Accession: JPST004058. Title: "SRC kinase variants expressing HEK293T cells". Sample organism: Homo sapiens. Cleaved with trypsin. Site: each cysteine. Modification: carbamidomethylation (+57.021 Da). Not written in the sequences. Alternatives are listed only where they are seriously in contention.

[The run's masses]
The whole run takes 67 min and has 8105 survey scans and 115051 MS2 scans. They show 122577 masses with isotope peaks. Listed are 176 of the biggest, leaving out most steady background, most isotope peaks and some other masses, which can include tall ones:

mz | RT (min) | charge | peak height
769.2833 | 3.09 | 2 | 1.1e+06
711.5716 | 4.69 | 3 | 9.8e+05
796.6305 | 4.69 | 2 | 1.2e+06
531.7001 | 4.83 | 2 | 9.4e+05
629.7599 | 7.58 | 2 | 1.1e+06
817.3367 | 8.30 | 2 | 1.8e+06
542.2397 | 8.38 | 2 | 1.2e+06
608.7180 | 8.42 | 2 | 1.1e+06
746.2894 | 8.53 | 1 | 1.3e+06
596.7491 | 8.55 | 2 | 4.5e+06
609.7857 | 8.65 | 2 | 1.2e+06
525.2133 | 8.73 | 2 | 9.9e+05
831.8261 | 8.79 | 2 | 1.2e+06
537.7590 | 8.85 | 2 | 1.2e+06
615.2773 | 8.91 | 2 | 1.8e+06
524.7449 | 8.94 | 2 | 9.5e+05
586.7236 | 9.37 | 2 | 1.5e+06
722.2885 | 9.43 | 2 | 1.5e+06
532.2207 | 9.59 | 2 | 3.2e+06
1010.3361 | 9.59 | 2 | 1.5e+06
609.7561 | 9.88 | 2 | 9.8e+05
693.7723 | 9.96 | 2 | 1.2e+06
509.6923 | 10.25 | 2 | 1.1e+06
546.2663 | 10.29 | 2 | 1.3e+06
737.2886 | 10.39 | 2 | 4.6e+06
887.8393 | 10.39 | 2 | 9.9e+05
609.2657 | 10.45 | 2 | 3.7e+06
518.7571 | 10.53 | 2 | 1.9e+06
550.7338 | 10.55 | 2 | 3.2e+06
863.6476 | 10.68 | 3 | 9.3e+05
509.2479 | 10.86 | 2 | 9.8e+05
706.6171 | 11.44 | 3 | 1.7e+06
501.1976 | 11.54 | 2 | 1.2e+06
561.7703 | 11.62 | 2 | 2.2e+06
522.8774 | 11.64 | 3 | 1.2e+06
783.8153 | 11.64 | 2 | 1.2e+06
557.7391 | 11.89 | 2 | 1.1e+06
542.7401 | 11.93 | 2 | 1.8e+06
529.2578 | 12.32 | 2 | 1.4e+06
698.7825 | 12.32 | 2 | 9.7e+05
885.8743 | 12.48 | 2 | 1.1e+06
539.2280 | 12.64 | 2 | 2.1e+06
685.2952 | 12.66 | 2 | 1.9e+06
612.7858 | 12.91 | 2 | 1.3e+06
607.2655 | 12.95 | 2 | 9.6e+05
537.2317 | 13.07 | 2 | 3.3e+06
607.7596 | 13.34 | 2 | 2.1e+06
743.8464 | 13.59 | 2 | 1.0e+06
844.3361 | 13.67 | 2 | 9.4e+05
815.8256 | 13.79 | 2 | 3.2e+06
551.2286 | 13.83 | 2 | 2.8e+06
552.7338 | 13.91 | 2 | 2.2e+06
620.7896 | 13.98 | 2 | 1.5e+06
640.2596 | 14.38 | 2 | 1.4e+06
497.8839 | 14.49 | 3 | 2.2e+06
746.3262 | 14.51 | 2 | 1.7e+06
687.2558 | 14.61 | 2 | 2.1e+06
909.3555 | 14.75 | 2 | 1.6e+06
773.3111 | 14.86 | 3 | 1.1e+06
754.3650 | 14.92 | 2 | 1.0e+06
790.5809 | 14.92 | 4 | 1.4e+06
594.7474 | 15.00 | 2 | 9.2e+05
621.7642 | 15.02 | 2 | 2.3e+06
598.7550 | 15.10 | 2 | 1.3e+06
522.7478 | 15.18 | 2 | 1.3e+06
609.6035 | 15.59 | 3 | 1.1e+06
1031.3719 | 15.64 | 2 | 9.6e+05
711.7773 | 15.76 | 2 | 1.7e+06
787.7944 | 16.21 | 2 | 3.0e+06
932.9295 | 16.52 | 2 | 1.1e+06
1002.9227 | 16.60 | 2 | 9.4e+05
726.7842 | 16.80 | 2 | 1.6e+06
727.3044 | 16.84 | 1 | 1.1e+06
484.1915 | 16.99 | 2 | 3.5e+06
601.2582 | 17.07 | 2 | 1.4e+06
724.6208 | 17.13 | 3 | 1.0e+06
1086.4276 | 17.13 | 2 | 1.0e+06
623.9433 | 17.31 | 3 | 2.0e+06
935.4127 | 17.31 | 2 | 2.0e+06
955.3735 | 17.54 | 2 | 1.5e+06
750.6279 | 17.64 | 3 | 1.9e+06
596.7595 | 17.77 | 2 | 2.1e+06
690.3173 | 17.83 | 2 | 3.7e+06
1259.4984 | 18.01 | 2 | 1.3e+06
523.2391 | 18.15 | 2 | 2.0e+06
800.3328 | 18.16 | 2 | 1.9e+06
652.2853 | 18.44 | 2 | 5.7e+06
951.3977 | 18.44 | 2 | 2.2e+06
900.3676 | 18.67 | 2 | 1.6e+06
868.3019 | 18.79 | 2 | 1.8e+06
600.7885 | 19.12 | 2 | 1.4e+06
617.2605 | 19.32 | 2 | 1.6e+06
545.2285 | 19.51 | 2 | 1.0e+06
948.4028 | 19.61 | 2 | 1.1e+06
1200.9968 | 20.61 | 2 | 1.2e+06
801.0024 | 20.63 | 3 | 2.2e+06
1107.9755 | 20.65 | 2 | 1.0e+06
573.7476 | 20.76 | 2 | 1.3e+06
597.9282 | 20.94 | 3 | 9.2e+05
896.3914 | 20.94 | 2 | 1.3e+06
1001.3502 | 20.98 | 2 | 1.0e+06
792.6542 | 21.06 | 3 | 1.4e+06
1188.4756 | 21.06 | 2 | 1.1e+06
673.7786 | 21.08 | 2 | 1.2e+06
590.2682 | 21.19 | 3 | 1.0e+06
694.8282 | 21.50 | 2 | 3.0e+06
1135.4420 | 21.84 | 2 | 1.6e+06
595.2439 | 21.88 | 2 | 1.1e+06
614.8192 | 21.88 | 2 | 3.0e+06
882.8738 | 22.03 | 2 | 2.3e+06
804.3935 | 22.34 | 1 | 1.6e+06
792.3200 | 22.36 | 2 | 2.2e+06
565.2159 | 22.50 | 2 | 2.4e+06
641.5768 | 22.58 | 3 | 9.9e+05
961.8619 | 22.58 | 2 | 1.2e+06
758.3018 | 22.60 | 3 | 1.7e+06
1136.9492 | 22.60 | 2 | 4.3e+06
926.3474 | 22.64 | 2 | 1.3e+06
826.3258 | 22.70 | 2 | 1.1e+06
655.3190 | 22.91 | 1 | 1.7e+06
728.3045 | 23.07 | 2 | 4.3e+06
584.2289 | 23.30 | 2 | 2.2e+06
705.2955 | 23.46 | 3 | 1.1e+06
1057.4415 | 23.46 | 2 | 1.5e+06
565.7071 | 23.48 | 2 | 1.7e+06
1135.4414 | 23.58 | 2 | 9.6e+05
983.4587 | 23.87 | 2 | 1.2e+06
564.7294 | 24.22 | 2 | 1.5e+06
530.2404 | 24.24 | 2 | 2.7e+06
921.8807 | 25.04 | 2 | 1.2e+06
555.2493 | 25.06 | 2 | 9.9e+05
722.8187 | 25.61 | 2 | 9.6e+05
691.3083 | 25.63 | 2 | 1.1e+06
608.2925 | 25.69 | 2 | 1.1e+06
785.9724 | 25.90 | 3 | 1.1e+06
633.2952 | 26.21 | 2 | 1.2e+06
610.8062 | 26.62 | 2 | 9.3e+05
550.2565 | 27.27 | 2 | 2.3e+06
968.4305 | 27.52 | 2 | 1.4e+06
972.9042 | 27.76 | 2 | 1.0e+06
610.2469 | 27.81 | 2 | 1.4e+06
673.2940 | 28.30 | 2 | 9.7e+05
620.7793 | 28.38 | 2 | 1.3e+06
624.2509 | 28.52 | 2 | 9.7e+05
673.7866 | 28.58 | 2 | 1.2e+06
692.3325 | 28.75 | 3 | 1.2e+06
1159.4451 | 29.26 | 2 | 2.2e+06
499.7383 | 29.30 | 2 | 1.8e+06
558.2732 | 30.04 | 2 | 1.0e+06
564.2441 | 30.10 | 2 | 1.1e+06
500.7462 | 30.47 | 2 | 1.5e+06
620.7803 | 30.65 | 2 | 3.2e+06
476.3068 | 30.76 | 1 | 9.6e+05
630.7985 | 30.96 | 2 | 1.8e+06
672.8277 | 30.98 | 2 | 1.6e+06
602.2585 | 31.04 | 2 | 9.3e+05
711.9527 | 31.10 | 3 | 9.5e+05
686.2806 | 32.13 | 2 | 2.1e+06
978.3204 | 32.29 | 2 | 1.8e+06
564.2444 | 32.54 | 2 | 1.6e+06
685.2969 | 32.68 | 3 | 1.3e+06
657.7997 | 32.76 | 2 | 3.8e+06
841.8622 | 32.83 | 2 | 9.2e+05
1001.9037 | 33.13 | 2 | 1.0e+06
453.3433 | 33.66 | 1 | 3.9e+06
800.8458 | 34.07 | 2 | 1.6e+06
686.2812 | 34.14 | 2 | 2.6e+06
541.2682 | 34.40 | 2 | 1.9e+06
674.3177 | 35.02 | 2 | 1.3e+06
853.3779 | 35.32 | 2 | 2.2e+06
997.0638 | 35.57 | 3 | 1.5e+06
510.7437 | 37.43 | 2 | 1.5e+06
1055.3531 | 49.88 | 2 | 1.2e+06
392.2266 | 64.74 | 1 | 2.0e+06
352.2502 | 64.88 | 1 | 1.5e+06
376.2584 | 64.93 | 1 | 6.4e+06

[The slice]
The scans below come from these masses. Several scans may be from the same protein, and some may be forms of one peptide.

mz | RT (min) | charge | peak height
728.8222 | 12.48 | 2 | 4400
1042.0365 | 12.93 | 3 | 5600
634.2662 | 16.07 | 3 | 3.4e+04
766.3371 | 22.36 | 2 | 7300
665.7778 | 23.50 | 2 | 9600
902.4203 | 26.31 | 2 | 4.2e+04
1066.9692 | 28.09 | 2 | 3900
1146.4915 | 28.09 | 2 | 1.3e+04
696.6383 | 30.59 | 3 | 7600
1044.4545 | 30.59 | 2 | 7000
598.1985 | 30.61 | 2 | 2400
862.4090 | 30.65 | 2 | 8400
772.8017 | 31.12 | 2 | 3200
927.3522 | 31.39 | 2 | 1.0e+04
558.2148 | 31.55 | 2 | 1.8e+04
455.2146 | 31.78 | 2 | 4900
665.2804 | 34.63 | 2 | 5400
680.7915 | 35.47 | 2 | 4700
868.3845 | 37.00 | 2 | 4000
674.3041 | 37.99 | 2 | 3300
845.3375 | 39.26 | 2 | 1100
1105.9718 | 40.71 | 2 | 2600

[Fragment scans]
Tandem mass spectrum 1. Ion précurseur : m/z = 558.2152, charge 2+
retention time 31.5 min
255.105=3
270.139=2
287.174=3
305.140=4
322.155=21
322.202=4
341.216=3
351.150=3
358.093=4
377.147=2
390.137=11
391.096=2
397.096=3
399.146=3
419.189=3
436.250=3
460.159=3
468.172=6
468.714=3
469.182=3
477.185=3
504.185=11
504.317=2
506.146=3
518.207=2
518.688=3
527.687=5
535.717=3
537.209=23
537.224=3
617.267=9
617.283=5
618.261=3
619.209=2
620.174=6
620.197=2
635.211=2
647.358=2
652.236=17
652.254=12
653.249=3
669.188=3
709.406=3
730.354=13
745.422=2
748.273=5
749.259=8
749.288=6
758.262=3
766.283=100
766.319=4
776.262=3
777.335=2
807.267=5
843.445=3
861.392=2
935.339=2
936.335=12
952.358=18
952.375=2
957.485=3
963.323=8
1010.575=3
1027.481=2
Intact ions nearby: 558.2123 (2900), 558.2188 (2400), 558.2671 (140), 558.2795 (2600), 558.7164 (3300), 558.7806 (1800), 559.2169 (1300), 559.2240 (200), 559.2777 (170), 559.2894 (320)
Leading candidate: YWNDFY(+79.97)K - near certain, 99%
Peaks accounted for: 766.283 y5; 537.209 y3; 322.155 a2; 952.358 y6; 652.236 y4; 749.259 y5-NH3; 468.172 y6-NH3++; 620.174 NDFY(+79.97) internal; 748.273 y5-H2O; 635.211 y4-NH3; 377.147 NDF internal; 935.339 y6-NH3

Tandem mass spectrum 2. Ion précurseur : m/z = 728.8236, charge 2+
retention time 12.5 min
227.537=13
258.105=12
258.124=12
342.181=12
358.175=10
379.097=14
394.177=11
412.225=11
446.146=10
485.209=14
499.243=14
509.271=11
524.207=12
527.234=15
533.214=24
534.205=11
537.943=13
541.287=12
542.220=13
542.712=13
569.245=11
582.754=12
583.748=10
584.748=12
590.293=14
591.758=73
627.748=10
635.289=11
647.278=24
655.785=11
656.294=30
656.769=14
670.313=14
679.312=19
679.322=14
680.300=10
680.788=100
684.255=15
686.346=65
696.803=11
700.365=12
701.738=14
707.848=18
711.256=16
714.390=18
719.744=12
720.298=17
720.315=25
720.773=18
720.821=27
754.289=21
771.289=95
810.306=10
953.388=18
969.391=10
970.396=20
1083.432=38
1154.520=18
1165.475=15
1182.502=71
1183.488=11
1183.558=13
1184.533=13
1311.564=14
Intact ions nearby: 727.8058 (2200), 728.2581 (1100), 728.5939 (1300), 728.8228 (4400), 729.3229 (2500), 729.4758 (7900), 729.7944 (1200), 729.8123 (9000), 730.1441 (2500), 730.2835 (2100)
Leading candidate: HSTENDSPTNVQQ - near certain, 99%
Peaks accounted for: 771.289 b7; 591.758 b11++; 1182.502 b11; 686.346 y6; 1083.432 b10; 533.214 b10-H2O++; 720.298 precursor-NH3++; 1165.475 b11-NH3; 684.255 b6; 542.220 b10++; 258.105 y2-NH3; 582.754 b11-H2O++; 655.785 b12++; 969.391 b9

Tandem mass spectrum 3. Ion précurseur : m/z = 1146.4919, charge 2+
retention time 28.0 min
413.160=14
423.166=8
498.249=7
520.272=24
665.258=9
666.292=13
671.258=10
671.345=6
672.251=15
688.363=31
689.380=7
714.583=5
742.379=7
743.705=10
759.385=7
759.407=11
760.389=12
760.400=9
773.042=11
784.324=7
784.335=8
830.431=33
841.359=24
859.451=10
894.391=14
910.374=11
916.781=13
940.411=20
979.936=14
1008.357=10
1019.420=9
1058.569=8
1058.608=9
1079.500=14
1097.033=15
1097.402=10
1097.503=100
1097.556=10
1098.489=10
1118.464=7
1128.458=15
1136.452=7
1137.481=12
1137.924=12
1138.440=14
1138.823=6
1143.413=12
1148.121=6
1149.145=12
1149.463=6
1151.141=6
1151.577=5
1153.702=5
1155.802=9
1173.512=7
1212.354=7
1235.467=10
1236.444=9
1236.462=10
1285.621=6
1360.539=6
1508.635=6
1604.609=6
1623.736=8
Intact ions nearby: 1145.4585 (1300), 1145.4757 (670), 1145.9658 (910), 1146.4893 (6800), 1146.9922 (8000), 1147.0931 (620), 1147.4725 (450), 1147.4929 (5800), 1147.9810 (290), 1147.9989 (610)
Leading candidate: GPEEEEIGS(+79.97)PEPMAAPASASQK - very likely, 90%
Peaks accounted for: 1097.503 precursor-H3PO4++; 830.431 y9; 688.363 y7; 520.272 y5; 841.359 b8; 940.411 y18++; 413.160 b4; 1137.481 precursor-H2O++; 759.407 y8; 910.374 b9-H3PO4; 1008.357 b9; 671.258 b6; 784.335 b7; 742.379 y8-NH3; 1136.452 b11-H3PO4; 1508.635 y15; 1604.609 b15; 671.345 y7-NH3

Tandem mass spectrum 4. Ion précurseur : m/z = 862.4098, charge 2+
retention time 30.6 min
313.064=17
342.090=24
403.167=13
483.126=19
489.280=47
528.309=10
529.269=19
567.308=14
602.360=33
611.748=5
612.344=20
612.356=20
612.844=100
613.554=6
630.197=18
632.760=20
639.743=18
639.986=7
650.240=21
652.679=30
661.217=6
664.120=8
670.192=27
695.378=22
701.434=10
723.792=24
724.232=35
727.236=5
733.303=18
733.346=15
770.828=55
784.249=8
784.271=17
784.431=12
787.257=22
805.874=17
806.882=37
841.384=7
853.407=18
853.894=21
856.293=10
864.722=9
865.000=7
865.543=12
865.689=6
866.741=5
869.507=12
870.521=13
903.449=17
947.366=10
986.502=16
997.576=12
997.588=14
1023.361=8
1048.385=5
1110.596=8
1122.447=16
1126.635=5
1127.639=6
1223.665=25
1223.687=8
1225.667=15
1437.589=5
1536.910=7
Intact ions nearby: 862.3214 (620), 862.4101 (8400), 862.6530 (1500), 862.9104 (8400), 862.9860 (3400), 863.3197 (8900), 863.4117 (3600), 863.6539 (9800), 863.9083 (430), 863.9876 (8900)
Leading candidate: (+42.01)-AGSY(+79.97)PEGAPAVLADKR - very likely, 95%
Peaks accounted for: 489.280 y4; 602.360 y5; 1223.665 y12; 853.894 precursor-NH3++; 612.344 y12++; 483.126 b4-H2O; 853.407 precursor-H2O++; 805.874 y15++; 1122.447 b11; 567.308 PAVLAD internal; 869.507 y8; 997.576 y10; 701.434 y6; 784.249 b7; 1127.639 y11 M+1; 727.236 b6; 1126.635 y11

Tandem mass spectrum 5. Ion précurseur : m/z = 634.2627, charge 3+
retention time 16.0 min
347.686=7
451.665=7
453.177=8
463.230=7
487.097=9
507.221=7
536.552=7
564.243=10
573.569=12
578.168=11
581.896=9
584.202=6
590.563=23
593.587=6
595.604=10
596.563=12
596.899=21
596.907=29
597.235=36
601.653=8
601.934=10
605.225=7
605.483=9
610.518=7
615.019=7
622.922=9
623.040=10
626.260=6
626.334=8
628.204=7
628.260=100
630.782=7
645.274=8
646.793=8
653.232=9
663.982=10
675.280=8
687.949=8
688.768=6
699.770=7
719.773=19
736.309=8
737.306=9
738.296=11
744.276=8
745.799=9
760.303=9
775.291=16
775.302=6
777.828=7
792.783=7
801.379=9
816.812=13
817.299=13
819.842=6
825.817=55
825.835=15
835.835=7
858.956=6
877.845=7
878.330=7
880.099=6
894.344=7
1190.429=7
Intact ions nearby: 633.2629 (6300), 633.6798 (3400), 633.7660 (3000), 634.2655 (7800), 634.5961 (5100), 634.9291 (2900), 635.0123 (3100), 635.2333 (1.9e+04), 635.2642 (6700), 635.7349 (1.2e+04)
Leading candidate: IHTGERPY(+79.97)ECDVCGK - near certain, 99%
Peaks accounted for: 628.260 precursor-H2O+++; 825.817 y13++; 597.235 y14+++ M+2; 596.899 y14+++ M+1; 719.773 b11++; 775.291 y12++; 817.299 y13-NH3++; 816.812 y13-H2O++; 596.563 y14+++; 738.296 y6; 760.303 b12-H2O++; 347.686 b6++; 463.230 y4; 877.845 b14++; 894.344 y14++

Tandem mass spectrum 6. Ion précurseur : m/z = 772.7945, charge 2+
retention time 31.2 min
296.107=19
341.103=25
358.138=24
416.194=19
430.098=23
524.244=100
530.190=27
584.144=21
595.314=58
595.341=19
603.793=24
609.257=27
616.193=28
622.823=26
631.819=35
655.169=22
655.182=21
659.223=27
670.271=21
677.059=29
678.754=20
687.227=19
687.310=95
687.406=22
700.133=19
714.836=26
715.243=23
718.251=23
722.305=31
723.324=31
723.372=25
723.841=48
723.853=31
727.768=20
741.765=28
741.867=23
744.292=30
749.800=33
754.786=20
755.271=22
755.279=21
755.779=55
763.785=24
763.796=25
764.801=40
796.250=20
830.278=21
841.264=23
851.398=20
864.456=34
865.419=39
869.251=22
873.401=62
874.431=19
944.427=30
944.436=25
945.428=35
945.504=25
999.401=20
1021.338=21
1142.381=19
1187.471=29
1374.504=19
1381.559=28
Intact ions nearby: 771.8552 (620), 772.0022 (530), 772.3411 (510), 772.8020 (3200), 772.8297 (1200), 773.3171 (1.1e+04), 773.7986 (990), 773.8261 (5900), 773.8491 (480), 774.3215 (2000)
Leading candidate: GNGEY(+79.97)AWYYEGR - near certain, 99%
Peaks accounted for: 524.244 y4; 687.310 y5; 873.401 y6; 945.428 y7 M+1; 744.292 y11++; 944.427 y7; 1187.471 y8; 341.103 b4-NH3; 763.785 precursor-H2O++; 358.138 b4; 841.264 b7-NH3; 584.144 b5-NH3; 1021.338 b8; 655.182 b6-NH3; 670.271 y5-NH3; 678.754 y10-NH3++

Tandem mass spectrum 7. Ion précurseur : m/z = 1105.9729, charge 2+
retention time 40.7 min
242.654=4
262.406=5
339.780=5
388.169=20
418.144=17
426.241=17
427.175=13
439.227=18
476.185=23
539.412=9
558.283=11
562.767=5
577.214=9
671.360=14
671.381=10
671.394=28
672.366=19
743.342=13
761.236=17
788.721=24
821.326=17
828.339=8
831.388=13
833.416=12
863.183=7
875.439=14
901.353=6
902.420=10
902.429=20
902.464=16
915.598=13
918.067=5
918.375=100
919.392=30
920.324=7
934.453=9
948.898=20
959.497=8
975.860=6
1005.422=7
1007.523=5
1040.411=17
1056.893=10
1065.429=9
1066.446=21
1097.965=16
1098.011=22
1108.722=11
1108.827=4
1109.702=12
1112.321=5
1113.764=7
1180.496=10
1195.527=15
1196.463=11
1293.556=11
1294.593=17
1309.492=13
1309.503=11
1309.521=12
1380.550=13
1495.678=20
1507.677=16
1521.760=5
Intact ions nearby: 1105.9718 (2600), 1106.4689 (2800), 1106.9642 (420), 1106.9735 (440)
Leading candidate: ISDLEICADEFPGSSATY(+79.97)R - very likely, 90%
Peaks accounted for: 918.375 y8; 902.429 b8; 1040.411 y18-H2O++; 418.144 y2; 821.326 y7; 671.360 b6; 1380.550 y12; 831.388 b7; 1293.556 b11; 558.283 b5; 1309.503 y11; 1065.429 y9; 901.353 y8-NH3

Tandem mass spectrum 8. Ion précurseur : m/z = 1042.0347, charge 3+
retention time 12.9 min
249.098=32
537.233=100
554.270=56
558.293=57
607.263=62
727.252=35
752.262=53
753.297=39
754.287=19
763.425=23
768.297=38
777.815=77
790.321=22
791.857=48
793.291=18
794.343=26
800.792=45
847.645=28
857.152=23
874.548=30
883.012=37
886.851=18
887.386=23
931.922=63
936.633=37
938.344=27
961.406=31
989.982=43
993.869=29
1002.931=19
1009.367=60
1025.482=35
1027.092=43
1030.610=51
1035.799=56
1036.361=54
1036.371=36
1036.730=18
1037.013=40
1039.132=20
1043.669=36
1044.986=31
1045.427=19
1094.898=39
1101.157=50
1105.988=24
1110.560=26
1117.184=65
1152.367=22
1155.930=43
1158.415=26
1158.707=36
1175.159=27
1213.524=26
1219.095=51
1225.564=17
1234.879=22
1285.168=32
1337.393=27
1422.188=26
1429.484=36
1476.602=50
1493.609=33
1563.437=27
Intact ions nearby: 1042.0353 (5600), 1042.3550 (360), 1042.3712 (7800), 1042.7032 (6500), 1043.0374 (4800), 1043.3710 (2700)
Leading candidate: unassigned

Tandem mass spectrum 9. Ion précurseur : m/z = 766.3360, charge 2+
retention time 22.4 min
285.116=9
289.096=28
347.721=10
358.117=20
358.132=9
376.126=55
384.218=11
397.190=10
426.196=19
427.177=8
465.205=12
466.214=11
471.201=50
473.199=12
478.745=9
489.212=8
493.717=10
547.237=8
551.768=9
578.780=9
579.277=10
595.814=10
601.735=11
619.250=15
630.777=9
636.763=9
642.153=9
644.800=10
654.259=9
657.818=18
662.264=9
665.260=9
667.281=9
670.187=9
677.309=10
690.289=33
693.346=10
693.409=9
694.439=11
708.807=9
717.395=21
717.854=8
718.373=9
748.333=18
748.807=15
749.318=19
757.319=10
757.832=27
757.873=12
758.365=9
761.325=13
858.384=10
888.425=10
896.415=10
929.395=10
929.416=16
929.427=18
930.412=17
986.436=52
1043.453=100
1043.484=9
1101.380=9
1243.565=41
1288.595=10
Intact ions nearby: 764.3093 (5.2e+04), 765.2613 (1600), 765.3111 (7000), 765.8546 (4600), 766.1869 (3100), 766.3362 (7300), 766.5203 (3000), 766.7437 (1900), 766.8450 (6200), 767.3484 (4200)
Leading candidate: CQSLGGPAAAY(+79.97)ATGK - near certain, 99%
Peaks accounted for: 1043.453 y11; 376.126 b3; 986.436 y10; 471.201 b4-H2O; 1243.565 y13; 690.289 y6; 289.096 b2; 757.832 precursor-NH3++; 358.117 b3-H2O; 930.412 y9 M+1; 929.416 y9; 619.250 y5; 761.325 y7; 465.205 y9++; 757.319 precursor-H2O++; 677.309 y14-H2O++; 579.277 y12++ M+1; 493.717 y10++; 578.780 y12++; 489.212 b4

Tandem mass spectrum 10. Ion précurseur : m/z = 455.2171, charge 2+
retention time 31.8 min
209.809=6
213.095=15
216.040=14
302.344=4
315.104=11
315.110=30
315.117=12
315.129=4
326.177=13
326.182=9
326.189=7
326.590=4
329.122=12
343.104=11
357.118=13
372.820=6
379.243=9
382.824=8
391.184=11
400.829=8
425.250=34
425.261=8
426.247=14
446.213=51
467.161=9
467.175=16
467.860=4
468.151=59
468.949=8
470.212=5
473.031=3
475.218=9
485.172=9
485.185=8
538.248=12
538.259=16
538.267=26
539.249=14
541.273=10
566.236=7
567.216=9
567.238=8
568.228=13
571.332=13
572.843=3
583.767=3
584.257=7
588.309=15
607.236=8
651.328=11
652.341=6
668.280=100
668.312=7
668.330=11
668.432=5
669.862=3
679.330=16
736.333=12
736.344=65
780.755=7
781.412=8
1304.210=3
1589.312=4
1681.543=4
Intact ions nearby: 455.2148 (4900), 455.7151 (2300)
Leading candidate: QLY(+79.97)VLGH - near certain, 99%
Peaks accounted for: 668.280 y5; 736.344 b6-H2O; 468.151 b3-NH3; 446.213 precursor-H2O++; 425.250 y4; 315.110 Y(+79.97)V-CO internal; 467.175 b3-H2O; 679.330 b5-H2O; 213.095 y2; 216.040 immonium Y(ph); 357.118 LY(+79.97) internal; 343.104 Y(+79.97)V internal; 391.184 y6++; 326.182 y3; 567.216 b4-NH3; 485.185 b3; 566.236 b4-H2O; 584.257 b4

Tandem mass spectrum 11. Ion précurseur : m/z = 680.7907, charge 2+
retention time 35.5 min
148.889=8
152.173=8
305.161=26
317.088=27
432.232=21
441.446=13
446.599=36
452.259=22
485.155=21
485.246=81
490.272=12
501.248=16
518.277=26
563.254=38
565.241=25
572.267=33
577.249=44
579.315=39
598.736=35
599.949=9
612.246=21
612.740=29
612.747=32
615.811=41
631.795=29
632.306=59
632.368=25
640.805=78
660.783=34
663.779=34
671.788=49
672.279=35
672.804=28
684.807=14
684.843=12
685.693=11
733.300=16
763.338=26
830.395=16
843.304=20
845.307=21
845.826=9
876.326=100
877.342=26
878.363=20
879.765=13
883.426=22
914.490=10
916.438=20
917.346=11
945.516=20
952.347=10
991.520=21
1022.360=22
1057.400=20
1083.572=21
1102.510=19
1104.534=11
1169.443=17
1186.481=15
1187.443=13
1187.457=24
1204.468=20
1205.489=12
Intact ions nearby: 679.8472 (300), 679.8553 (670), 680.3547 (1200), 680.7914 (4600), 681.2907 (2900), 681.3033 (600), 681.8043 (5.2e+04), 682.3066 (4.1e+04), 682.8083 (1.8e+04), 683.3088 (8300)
Leading candidate: FRDVY(+79.97)DYFR - very likely, 90%
Peaks accounted for: 876.326 b6; 485.246 y3; 671.788 precursor-H2O++; 598.736 y8-NH3++; 672.279 precursor-NH3++; 631.795 precursor-H3PO4++; 518.277 b4; 305.161 y2-NH3; 1022.360 b7-NH3; 843.304 y5; 1057.400 y7; 1169.443 b8-NH3; 501.248 b4-NH3; 1186.481 b8; 490.272 a4

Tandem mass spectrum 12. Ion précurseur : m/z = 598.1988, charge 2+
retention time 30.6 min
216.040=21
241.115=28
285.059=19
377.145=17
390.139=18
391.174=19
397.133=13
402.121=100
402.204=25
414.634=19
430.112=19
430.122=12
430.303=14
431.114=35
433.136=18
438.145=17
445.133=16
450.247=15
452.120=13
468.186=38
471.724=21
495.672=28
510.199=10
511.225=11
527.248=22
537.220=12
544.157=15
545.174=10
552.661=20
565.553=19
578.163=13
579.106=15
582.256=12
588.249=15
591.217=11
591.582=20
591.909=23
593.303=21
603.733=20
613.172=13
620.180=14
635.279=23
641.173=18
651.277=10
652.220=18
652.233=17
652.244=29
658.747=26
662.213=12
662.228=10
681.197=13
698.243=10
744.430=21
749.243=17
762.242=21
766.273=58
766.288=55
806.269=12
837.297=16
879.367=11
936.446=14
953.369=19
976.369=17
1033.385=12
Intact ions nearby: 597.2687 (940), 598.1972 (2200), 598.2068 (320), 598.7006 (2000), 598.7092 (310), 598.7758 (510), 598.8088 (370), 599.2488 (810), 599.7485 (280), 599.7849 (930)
Against scan 1, this peptide measures about 79.97 Da heavier. Shared peaks include scan 1's y3, y4 and y5.
Leading candidate: Y(+79.97)WNDFY(+79.97)K - near certain, 99%
Peaks accounted for: 402.121 a2; 766.288 y5; 216.040 a1; 430.112 b2; 390.139 y2; 641.173 b4-H2O; 377.145 NDF internal; 749.243 y5-NH3; 652.233 y4; 544.157 b3; 537.220 y3; 806.269 b5

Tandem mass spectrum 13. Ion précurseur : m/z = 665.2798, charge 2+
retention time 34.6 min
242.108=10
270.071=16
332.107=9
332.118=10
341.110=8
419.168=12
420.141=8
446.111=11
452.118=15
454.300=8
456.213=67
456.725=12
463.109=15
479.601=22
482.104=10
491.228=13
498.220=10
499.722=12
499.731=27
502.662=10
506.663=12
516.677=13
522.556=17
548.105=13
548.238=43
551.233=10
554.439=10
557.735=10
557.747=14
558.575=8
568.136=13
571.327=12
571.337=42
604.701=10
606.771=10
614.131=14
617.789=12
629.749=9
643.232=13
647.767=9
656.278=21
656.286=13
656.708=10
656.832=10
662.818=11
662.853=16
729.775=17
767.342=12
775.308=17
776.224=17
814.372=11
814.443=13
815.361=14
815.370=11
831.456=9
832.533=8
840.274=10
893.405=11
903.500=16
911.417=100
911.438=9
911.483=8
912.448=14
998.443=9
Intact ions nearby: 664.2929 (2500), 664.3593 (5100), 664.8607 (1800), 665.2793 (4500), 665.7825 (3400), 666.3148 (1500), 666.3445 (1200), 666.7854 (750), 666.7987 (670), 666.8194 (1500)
Leading candidate: DTDSPY(+79.97)PLWR - very likely, 90%
Peaks accounted for: 911.417 y6; 456.213 y6++; 548.238 y8-H2O++; 571.337 y4; 499.731 y7++; 656.278 precursor-H2O++; 815.370 y5 M+1; 814.372 y5; 332.107 b3; 998.443 y7

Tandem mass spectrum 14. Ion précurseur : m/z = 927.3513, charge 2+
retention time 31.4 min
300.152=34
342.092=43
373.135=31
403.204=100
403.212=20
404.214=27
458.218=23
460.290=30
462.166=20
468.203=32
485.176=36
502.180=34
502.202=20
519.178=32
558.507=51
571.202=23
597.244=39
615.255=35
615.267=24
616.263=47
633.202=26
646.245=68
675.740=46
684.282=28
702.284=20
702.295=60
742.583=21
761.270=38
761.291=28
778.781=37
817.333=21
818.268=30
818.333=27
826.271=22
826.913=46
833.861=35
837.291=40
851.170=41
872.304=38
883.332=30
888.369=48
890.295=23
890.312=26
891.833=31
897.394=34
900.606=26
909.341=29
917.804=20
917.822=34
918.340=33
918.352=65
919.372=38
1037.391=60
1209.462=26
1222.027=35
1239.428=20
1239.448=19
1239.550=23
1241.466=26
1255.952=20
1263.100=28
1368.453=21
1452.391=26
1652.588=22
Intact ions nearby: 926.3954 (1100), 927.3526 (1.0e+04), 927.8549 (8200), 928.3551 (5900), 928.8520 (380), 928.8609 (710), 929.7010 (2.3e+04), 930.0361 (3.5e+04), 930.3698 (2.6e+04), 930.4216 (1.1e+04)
Leading candidate: ALDGEESDFEDY(+79.97)PMR - near certain, 99%
Peaks accounted for: 646.245 y4; 1037.391 y7; 702.295 b7; 675.740 y10-H2O++; 597.244 b6-H2O; 761.270 y5; 872.304 y6-H2O; 300.152 b3; 918.340 precursor-H2O++; 468.203 b5-H2O; 891.833 y14++; 883.332 y14-NH3++; 684.282 b7-H2O; 890.312 y6; 615.267 b6; 826.271 y13-H2O++; 817.333 b8; 403.212 y3; 1239.448 y9

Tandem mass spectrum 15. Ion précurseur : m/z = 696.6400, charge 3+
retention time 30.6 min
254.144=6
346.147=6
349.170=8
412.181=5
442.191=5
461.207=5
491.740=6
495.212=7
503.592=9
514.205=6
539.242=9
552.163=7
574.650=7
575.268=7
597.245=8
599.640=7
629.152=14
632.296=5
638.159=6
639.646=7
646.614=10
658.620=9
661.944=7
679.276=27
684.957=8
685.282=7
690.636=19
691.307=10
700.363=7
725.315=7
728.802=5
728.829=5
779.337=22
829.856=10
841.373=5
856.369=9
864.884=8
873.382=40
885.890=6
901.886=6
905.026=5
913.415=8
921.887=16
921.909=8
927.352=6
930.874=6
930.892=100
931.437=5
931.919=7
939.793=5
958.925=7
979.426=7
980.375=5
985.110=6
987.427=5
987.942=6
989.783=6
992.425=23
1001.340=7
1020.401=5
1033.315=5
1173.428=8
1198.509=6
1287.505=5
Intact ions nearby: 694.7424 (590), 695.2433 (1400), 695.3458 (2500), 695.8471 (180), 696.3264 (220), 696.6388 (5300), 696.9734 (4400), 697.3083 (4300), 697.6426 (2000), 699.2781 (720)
Leading candidate: NLDSTTVAIHDEEIY(+79.97)CK - near certain, 99%
Peaks accounted for: 930.892 y15++; 873.382 y14++; 679.276 y10++; 779.337 y12++; 690.636 precursor-H2O+++; 921.887 y15-H2O++; 829.856 y13++; 658.620 y16+++; 1173.428 y8; 514.205 b5-NH3; 987.427 y16++; 412.181 b4-H2O; 632.296 b6; 728.802 y11++

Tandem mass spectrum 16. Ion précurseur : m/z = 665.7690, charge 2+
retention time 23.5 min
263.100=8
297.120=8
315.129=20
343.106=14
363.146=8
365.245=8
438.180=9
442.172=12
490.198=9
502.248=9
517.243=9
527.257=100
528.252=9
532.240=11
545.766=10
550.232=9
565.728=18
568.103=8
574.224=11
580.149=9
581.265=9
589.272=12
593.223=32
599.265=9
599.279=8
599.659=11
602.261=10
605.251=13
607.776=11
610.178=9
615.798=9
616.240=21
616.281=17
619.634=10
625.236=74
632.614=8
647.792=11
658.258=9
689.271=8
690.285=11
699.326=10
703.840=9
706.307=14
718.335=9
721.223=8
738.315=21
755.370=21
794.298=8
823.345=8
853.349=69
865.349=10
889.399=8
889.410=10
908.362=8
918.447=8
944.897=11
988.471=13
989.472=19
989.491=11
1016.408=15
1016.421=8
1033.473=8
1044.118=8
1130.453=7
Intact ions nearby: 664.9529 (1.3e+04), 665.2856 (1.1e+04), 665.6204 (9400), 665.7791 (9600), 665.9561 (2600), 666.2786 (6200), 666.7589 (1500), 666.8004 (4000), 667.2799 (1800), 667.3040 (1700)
Leading candidate: AENYDIPS(+79.97)ADR - near certain, 99%
Peaks accounted for: 527.257 y5-H3PO4; 625.236 y5; 853.349 y7; 593.223 b5; 755.370 y7-H3PO4; 738.315 y6; 315.129 b3; 565.728 y9++; 1016.408 y8; 706.307 b6; 581.265 y10-H3PO4++; 297.120 b3-H2O; 689.271 b6-NH3; 918.447 y8-H3PO4; 1130.453 y9

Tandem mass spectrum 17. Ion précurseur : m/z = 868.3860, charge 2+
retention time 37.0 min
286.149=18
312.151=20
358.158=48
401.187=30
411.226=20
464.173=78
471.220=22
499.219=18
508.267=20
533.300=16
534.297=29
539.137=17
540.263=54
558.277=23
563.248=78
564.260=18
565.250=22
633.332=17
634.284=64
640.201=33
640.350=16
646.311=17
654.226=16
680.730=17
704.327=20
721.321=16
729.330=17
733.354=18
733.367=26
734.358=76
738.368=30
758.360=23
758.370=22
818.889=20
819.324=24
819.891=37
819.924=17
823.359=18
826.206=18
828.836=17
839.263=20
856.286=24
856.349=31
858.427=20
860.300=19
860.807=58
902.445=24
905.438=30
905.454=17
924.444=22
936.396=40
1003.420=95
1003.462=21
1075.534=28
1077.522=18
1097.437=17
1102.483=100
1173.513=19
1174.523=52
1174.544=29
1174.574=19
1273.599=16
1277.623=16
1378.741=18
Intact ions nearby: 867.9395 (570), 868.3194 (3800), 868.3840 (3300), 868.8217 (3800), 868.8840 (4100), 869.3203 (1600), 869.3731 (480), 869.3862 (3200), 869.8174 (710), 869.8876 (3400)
Leading candidate: YDGQVAVFGS(+79.97)DLQEK - very likely, 90%
Peaks accounted for: 1102.483 y9; 1003.420 y8; 464.173 b4; 563.248 b5; 634.284 b6; 856.349 y7; 905.438 y8-H3PO4; 1075.534 y10-H3PO4; 758.370 y7-H3PO4; 1173.513 y10; 733.354 b7; 729.330 y13++

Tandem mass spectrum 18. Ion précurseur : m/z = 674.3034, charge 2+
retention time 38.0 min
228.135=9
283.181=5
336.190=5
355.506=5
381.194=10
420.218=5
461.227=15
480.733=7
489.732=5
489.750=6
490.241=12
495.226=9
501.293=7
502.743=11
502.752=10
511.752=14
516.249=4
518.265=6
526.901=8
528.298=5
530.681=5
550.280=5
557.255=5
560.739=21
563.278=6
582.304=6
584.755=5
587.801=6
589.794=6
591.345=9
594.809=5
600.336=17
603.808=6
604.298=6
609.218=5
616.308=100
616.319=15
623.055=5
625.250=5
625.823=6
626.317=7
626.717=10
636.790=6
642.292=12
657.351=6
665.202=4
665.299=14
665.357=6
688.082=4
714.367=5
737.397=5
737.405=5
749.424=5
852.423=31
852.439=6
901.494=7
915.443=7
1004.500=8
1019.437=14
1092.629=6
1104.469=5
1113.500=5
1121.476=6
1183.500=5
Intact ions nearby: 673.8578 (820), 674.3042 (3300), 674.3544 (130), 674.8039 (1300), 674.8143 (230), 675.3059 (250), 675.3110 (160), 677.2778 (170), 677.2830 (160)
Leading candidate: GGLTS(+79.97)PIFCSTK - near certain, 99%
Peaks accounted for: 852.423 y7; 560.739 y9++; 461.227 y8-H3PO4++; 1019.437 y8; 511.752 y9-H3PO4++; 665.299 precursor-H2O++; 642.292 y5; 228.135 b3; 495.226 y4; 915.443 b9-H3PO4; 636.790 y11-H2O++; 1183.500 b11-H2O

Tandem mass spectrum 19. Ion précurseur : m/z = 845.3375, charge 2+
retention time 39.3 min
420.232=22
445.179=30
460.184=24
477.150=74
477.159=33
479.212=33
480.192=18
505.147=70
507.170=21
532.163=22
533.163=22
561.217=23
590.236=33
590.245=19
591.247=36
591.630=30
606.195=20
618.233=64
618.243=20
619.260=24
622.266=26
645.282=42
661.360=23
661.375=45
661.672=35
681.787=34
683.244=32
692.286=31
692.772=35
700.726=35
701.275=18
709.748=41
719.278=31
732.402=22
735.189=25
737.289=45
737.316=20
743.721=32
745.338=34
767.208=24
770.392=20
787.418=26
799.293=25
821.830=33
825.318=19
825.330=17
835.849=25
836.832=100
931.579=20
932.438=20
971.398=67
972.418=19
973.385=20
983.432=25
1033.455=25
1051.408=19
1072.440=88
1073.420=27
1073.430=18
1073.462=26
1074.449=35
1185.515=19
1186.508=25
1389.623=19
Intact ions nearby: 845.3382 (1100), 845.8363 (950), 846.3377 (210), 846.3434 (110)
Leading candidate: GY(+79.97)GFITFSDSECAR - very likely, 90%
Peaks accounted for: 836.832 precursor-NH3++; 1072.440 y9; 505.147 b4; 971.398 y8; 618.233 b5; 737.289 y6; 590.236 a5; 719.278 b6; 622.266 y5; 1389.623 y12; 1185.515 y10; 701.275 b6-H2O

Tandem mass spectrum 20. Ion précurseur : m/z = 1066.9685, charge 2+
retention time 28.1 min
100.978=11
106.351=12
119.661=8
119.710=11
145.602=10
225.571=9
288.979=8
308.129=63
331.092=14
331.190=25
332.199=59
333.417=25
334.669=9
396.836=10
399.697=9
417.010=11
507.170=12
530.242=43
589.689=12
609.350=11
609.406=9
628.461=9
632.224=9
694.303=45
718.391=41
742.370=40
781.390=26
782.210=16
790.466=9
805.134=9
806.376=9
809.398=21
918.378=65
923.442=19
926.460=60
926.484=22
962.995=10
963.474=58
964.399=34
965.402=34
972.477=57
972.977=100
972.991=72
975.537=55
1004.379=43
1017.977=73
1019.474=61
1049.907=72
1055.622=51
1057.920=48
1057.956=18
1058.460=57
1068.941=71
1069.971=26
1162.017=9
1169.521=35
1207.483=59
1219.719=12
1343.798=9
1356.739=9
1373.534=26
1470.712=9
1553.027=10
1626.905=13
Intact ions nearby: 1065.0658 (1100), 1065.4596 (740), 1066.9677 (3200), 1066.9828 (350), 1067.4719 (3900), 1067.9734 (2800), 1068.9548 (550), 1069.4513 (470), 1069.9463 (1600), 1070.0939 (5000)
Leading candidate: ANLACS(+79.97)PLGGGEPSPGAGEPSK - very likely, 90%
Peaks accounted for: 1017.977 precursor-H3PO4++; 926.460 y10; 1207.483 b12; 1058.460 precursor-NH3++; 530.242 b5; 1004.379 b10-NH3; 742.370 y8; 965.402 b9 M+1; 964.399 b9; 1373.534 b14-H2O; 809.398 b8-H3PO4; 923.442 b10-H3PO4; 1057.956 precursor-H2O++

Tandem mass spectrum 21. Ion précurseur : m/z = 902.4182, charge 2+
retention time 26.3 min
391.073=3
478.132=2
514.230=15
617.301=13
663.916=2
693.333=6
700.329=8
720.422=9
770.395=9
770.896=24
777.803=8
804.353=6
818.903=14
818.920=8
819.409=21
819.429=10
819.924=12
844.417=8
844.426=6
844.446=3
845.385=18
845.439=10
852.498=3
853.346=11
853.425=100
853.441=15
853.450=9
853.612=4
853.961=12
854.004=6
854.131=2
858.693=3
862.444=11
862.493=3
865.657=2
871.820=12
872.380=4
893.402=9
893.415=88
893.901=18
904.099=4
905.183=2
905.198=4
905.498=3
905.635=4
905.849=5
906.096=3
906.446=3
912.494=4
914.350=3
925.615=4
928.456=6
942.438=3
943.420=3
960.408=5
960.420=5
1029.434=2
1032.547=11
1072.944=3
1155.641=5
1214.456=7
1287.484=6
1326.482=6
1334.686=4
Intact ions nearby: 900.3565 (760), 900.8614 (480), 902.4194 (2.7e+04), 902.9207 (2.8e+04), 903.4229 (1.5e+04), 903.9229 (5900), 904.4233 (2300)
Leading candidate: S(+79.97)PVREPVDNLSPEER - very likely, 90%
Peaks accounted for: 853.425 precursor-H3PO4++; 893.415 precursor-H2O++; 845.385 b7; 893.901 precursor-NH3++; 819.924 y14++ M+2; 862.444 b8-H3PO4; 819.429 y14++ M+1; 770.395 y13++; 844.417 y7; 818.920 y14++; 960.420 b8

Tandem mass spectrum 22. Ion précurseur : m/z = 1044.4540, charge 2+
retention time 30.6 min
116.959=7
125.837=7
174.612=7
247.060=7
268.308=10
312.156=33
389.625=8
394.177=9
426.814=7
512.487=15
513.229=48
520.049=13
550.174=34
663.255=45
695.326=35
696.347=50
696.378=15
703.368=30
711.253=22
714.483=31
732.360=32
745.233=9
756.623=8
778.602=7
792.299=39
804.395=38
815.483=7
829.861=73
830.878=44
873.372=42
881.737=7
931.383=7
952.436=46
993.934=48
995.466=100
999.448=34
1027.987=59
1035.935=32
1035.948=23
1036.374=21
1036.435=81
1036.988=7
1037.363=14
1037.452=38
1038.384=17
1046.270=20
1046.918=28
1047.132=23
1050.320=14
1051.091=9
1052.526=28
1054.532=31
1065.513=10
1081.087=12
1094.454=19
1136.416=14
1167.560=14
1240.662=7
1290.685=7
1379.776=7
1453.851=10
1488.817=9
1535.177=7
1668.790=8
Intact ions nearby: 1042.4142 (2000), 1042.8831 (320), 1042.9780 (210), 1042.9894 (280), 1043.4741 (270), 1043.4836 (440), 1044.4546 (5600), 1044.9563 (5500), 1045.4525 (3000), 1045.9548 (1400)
Leading candidate: NLDSTTVAIHDEEIY(+79.97)CK - very likely, 90%
Peaks accounted for: 995.466 precursor-H3PO4++; 829.861 y13++; 513.229 b5-H2O; 663.255 y4; 873.372 y14++; 792.299 y5; 550.174 y3; 1035.935 precursor-NH3++; 1052.526 b10; 1036.374 y7; 1167.560 b11

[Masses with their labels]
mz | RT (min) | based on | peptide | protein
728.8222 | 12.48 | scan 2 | HSTENDSPTNVQQ | FNTA
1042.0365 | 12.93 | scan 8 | unknown | -
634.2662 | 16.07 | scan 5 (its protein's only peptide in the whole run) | IHTGERPY(+79.97)ECDVCGK | ZFP62 (rests on one peptide)
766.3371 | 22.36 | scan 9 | CQSLGGPAAAY(+79.97)ATGK | PRR12
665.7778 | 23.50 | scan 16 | AENYDIPS(+79.97)ADR | UBA1
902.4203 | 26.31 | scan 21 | S(+79.97)PVREPVDNLSPEER | RBM23
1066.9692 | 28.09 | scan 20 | ANLACS(+79.97)PLGGGEPSPGAGEPSK | PRR12
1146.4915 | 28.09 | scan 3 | GPEEEEIGS(+79.97)PEPMAAPASASQK | KIF22
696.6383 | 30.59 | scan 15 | NLDSTTVAIHDEEIY(+79.97)CK | CSRP2
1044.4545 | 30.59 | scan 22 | NLDSTTVAIHDEEIY(+79.97)CK | CSRP2
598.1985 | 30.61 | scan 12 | Y(+79.97)WNDFY(+79.97)K | METTL2A (or a close relative)
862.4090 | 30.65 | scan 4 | (+42.01)-AGSY(+79.97)PEGAPAVLADKR | METTL2A
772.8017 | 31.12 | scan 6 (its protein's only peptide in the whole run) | GNGEY(+79.97)AWYYEGR | RNF146 (rests on one peptide)
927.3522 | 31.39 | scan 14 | ALDGEESDFEDY(+79.97)PMR | SKA3
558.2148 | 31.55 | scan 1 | YWNDFY(+79.97)K | METTL2A (or a close relative)
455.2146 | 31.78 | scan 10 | QLY(+79.97)VLGH | UBA1
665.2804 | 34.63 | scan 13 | DTDSPY(+79.97)PLWR | HIPK2
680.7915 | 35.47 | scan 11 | FRDVY(+79.97)DYFR | FNTA
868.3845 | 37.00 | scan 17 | YDGQVAVFGS(+79.97)DLQEK | UBA1
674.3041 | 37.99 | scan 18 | GGLTS(+79.97)PIFCSTK | PRR12
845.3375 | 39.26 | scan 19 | GY(+79.97)GFITFSDSECAR | RBM23
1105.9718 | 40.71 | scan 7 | ISDLEICADEFPGSSATY(+79.97)R | METTL2A (or a close relative)

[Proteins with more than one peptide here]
- Scans 1, 4, 7 and 12: 3 peptides of tRNA N(3)-cytidine methyltransferase METTL2A (METTL2A, Q96IZ6). These scans cover residues 2-17, 77-83 and 165-183 of its 378 residues. 2 of the peptides could also come from a close relative.
- Scans 2 and 11: 2 peptides of Protein farnesyltransferase/geranylgeranyltransferase type-1 subunit alpha (FNTA, P49354). These scans cover residues 96-104 and 367-379 of its 379 residues.
- Scans 9, 18 and 20: 3 peptides of Proline-rich protein 12 (PRR12, Q9ULL5). These scans cover residues 327-348, 417-431 and 1057-1068 of its 2036 residues.
- Scans 10, 16 and 17: 3 peptides of Ubiquitin-like modifier-activating enzyme 1 (UBA1, P22314). These scans cover residues 58-64, 451-465 and 870-880 of its 1058 residues.
- Scans 19 and 21: 2 peptides of Probable RNA-binding protein 23 (RBM23, Q86U06). These scans cover residues 149-163 and 305-318 of its 439 residues.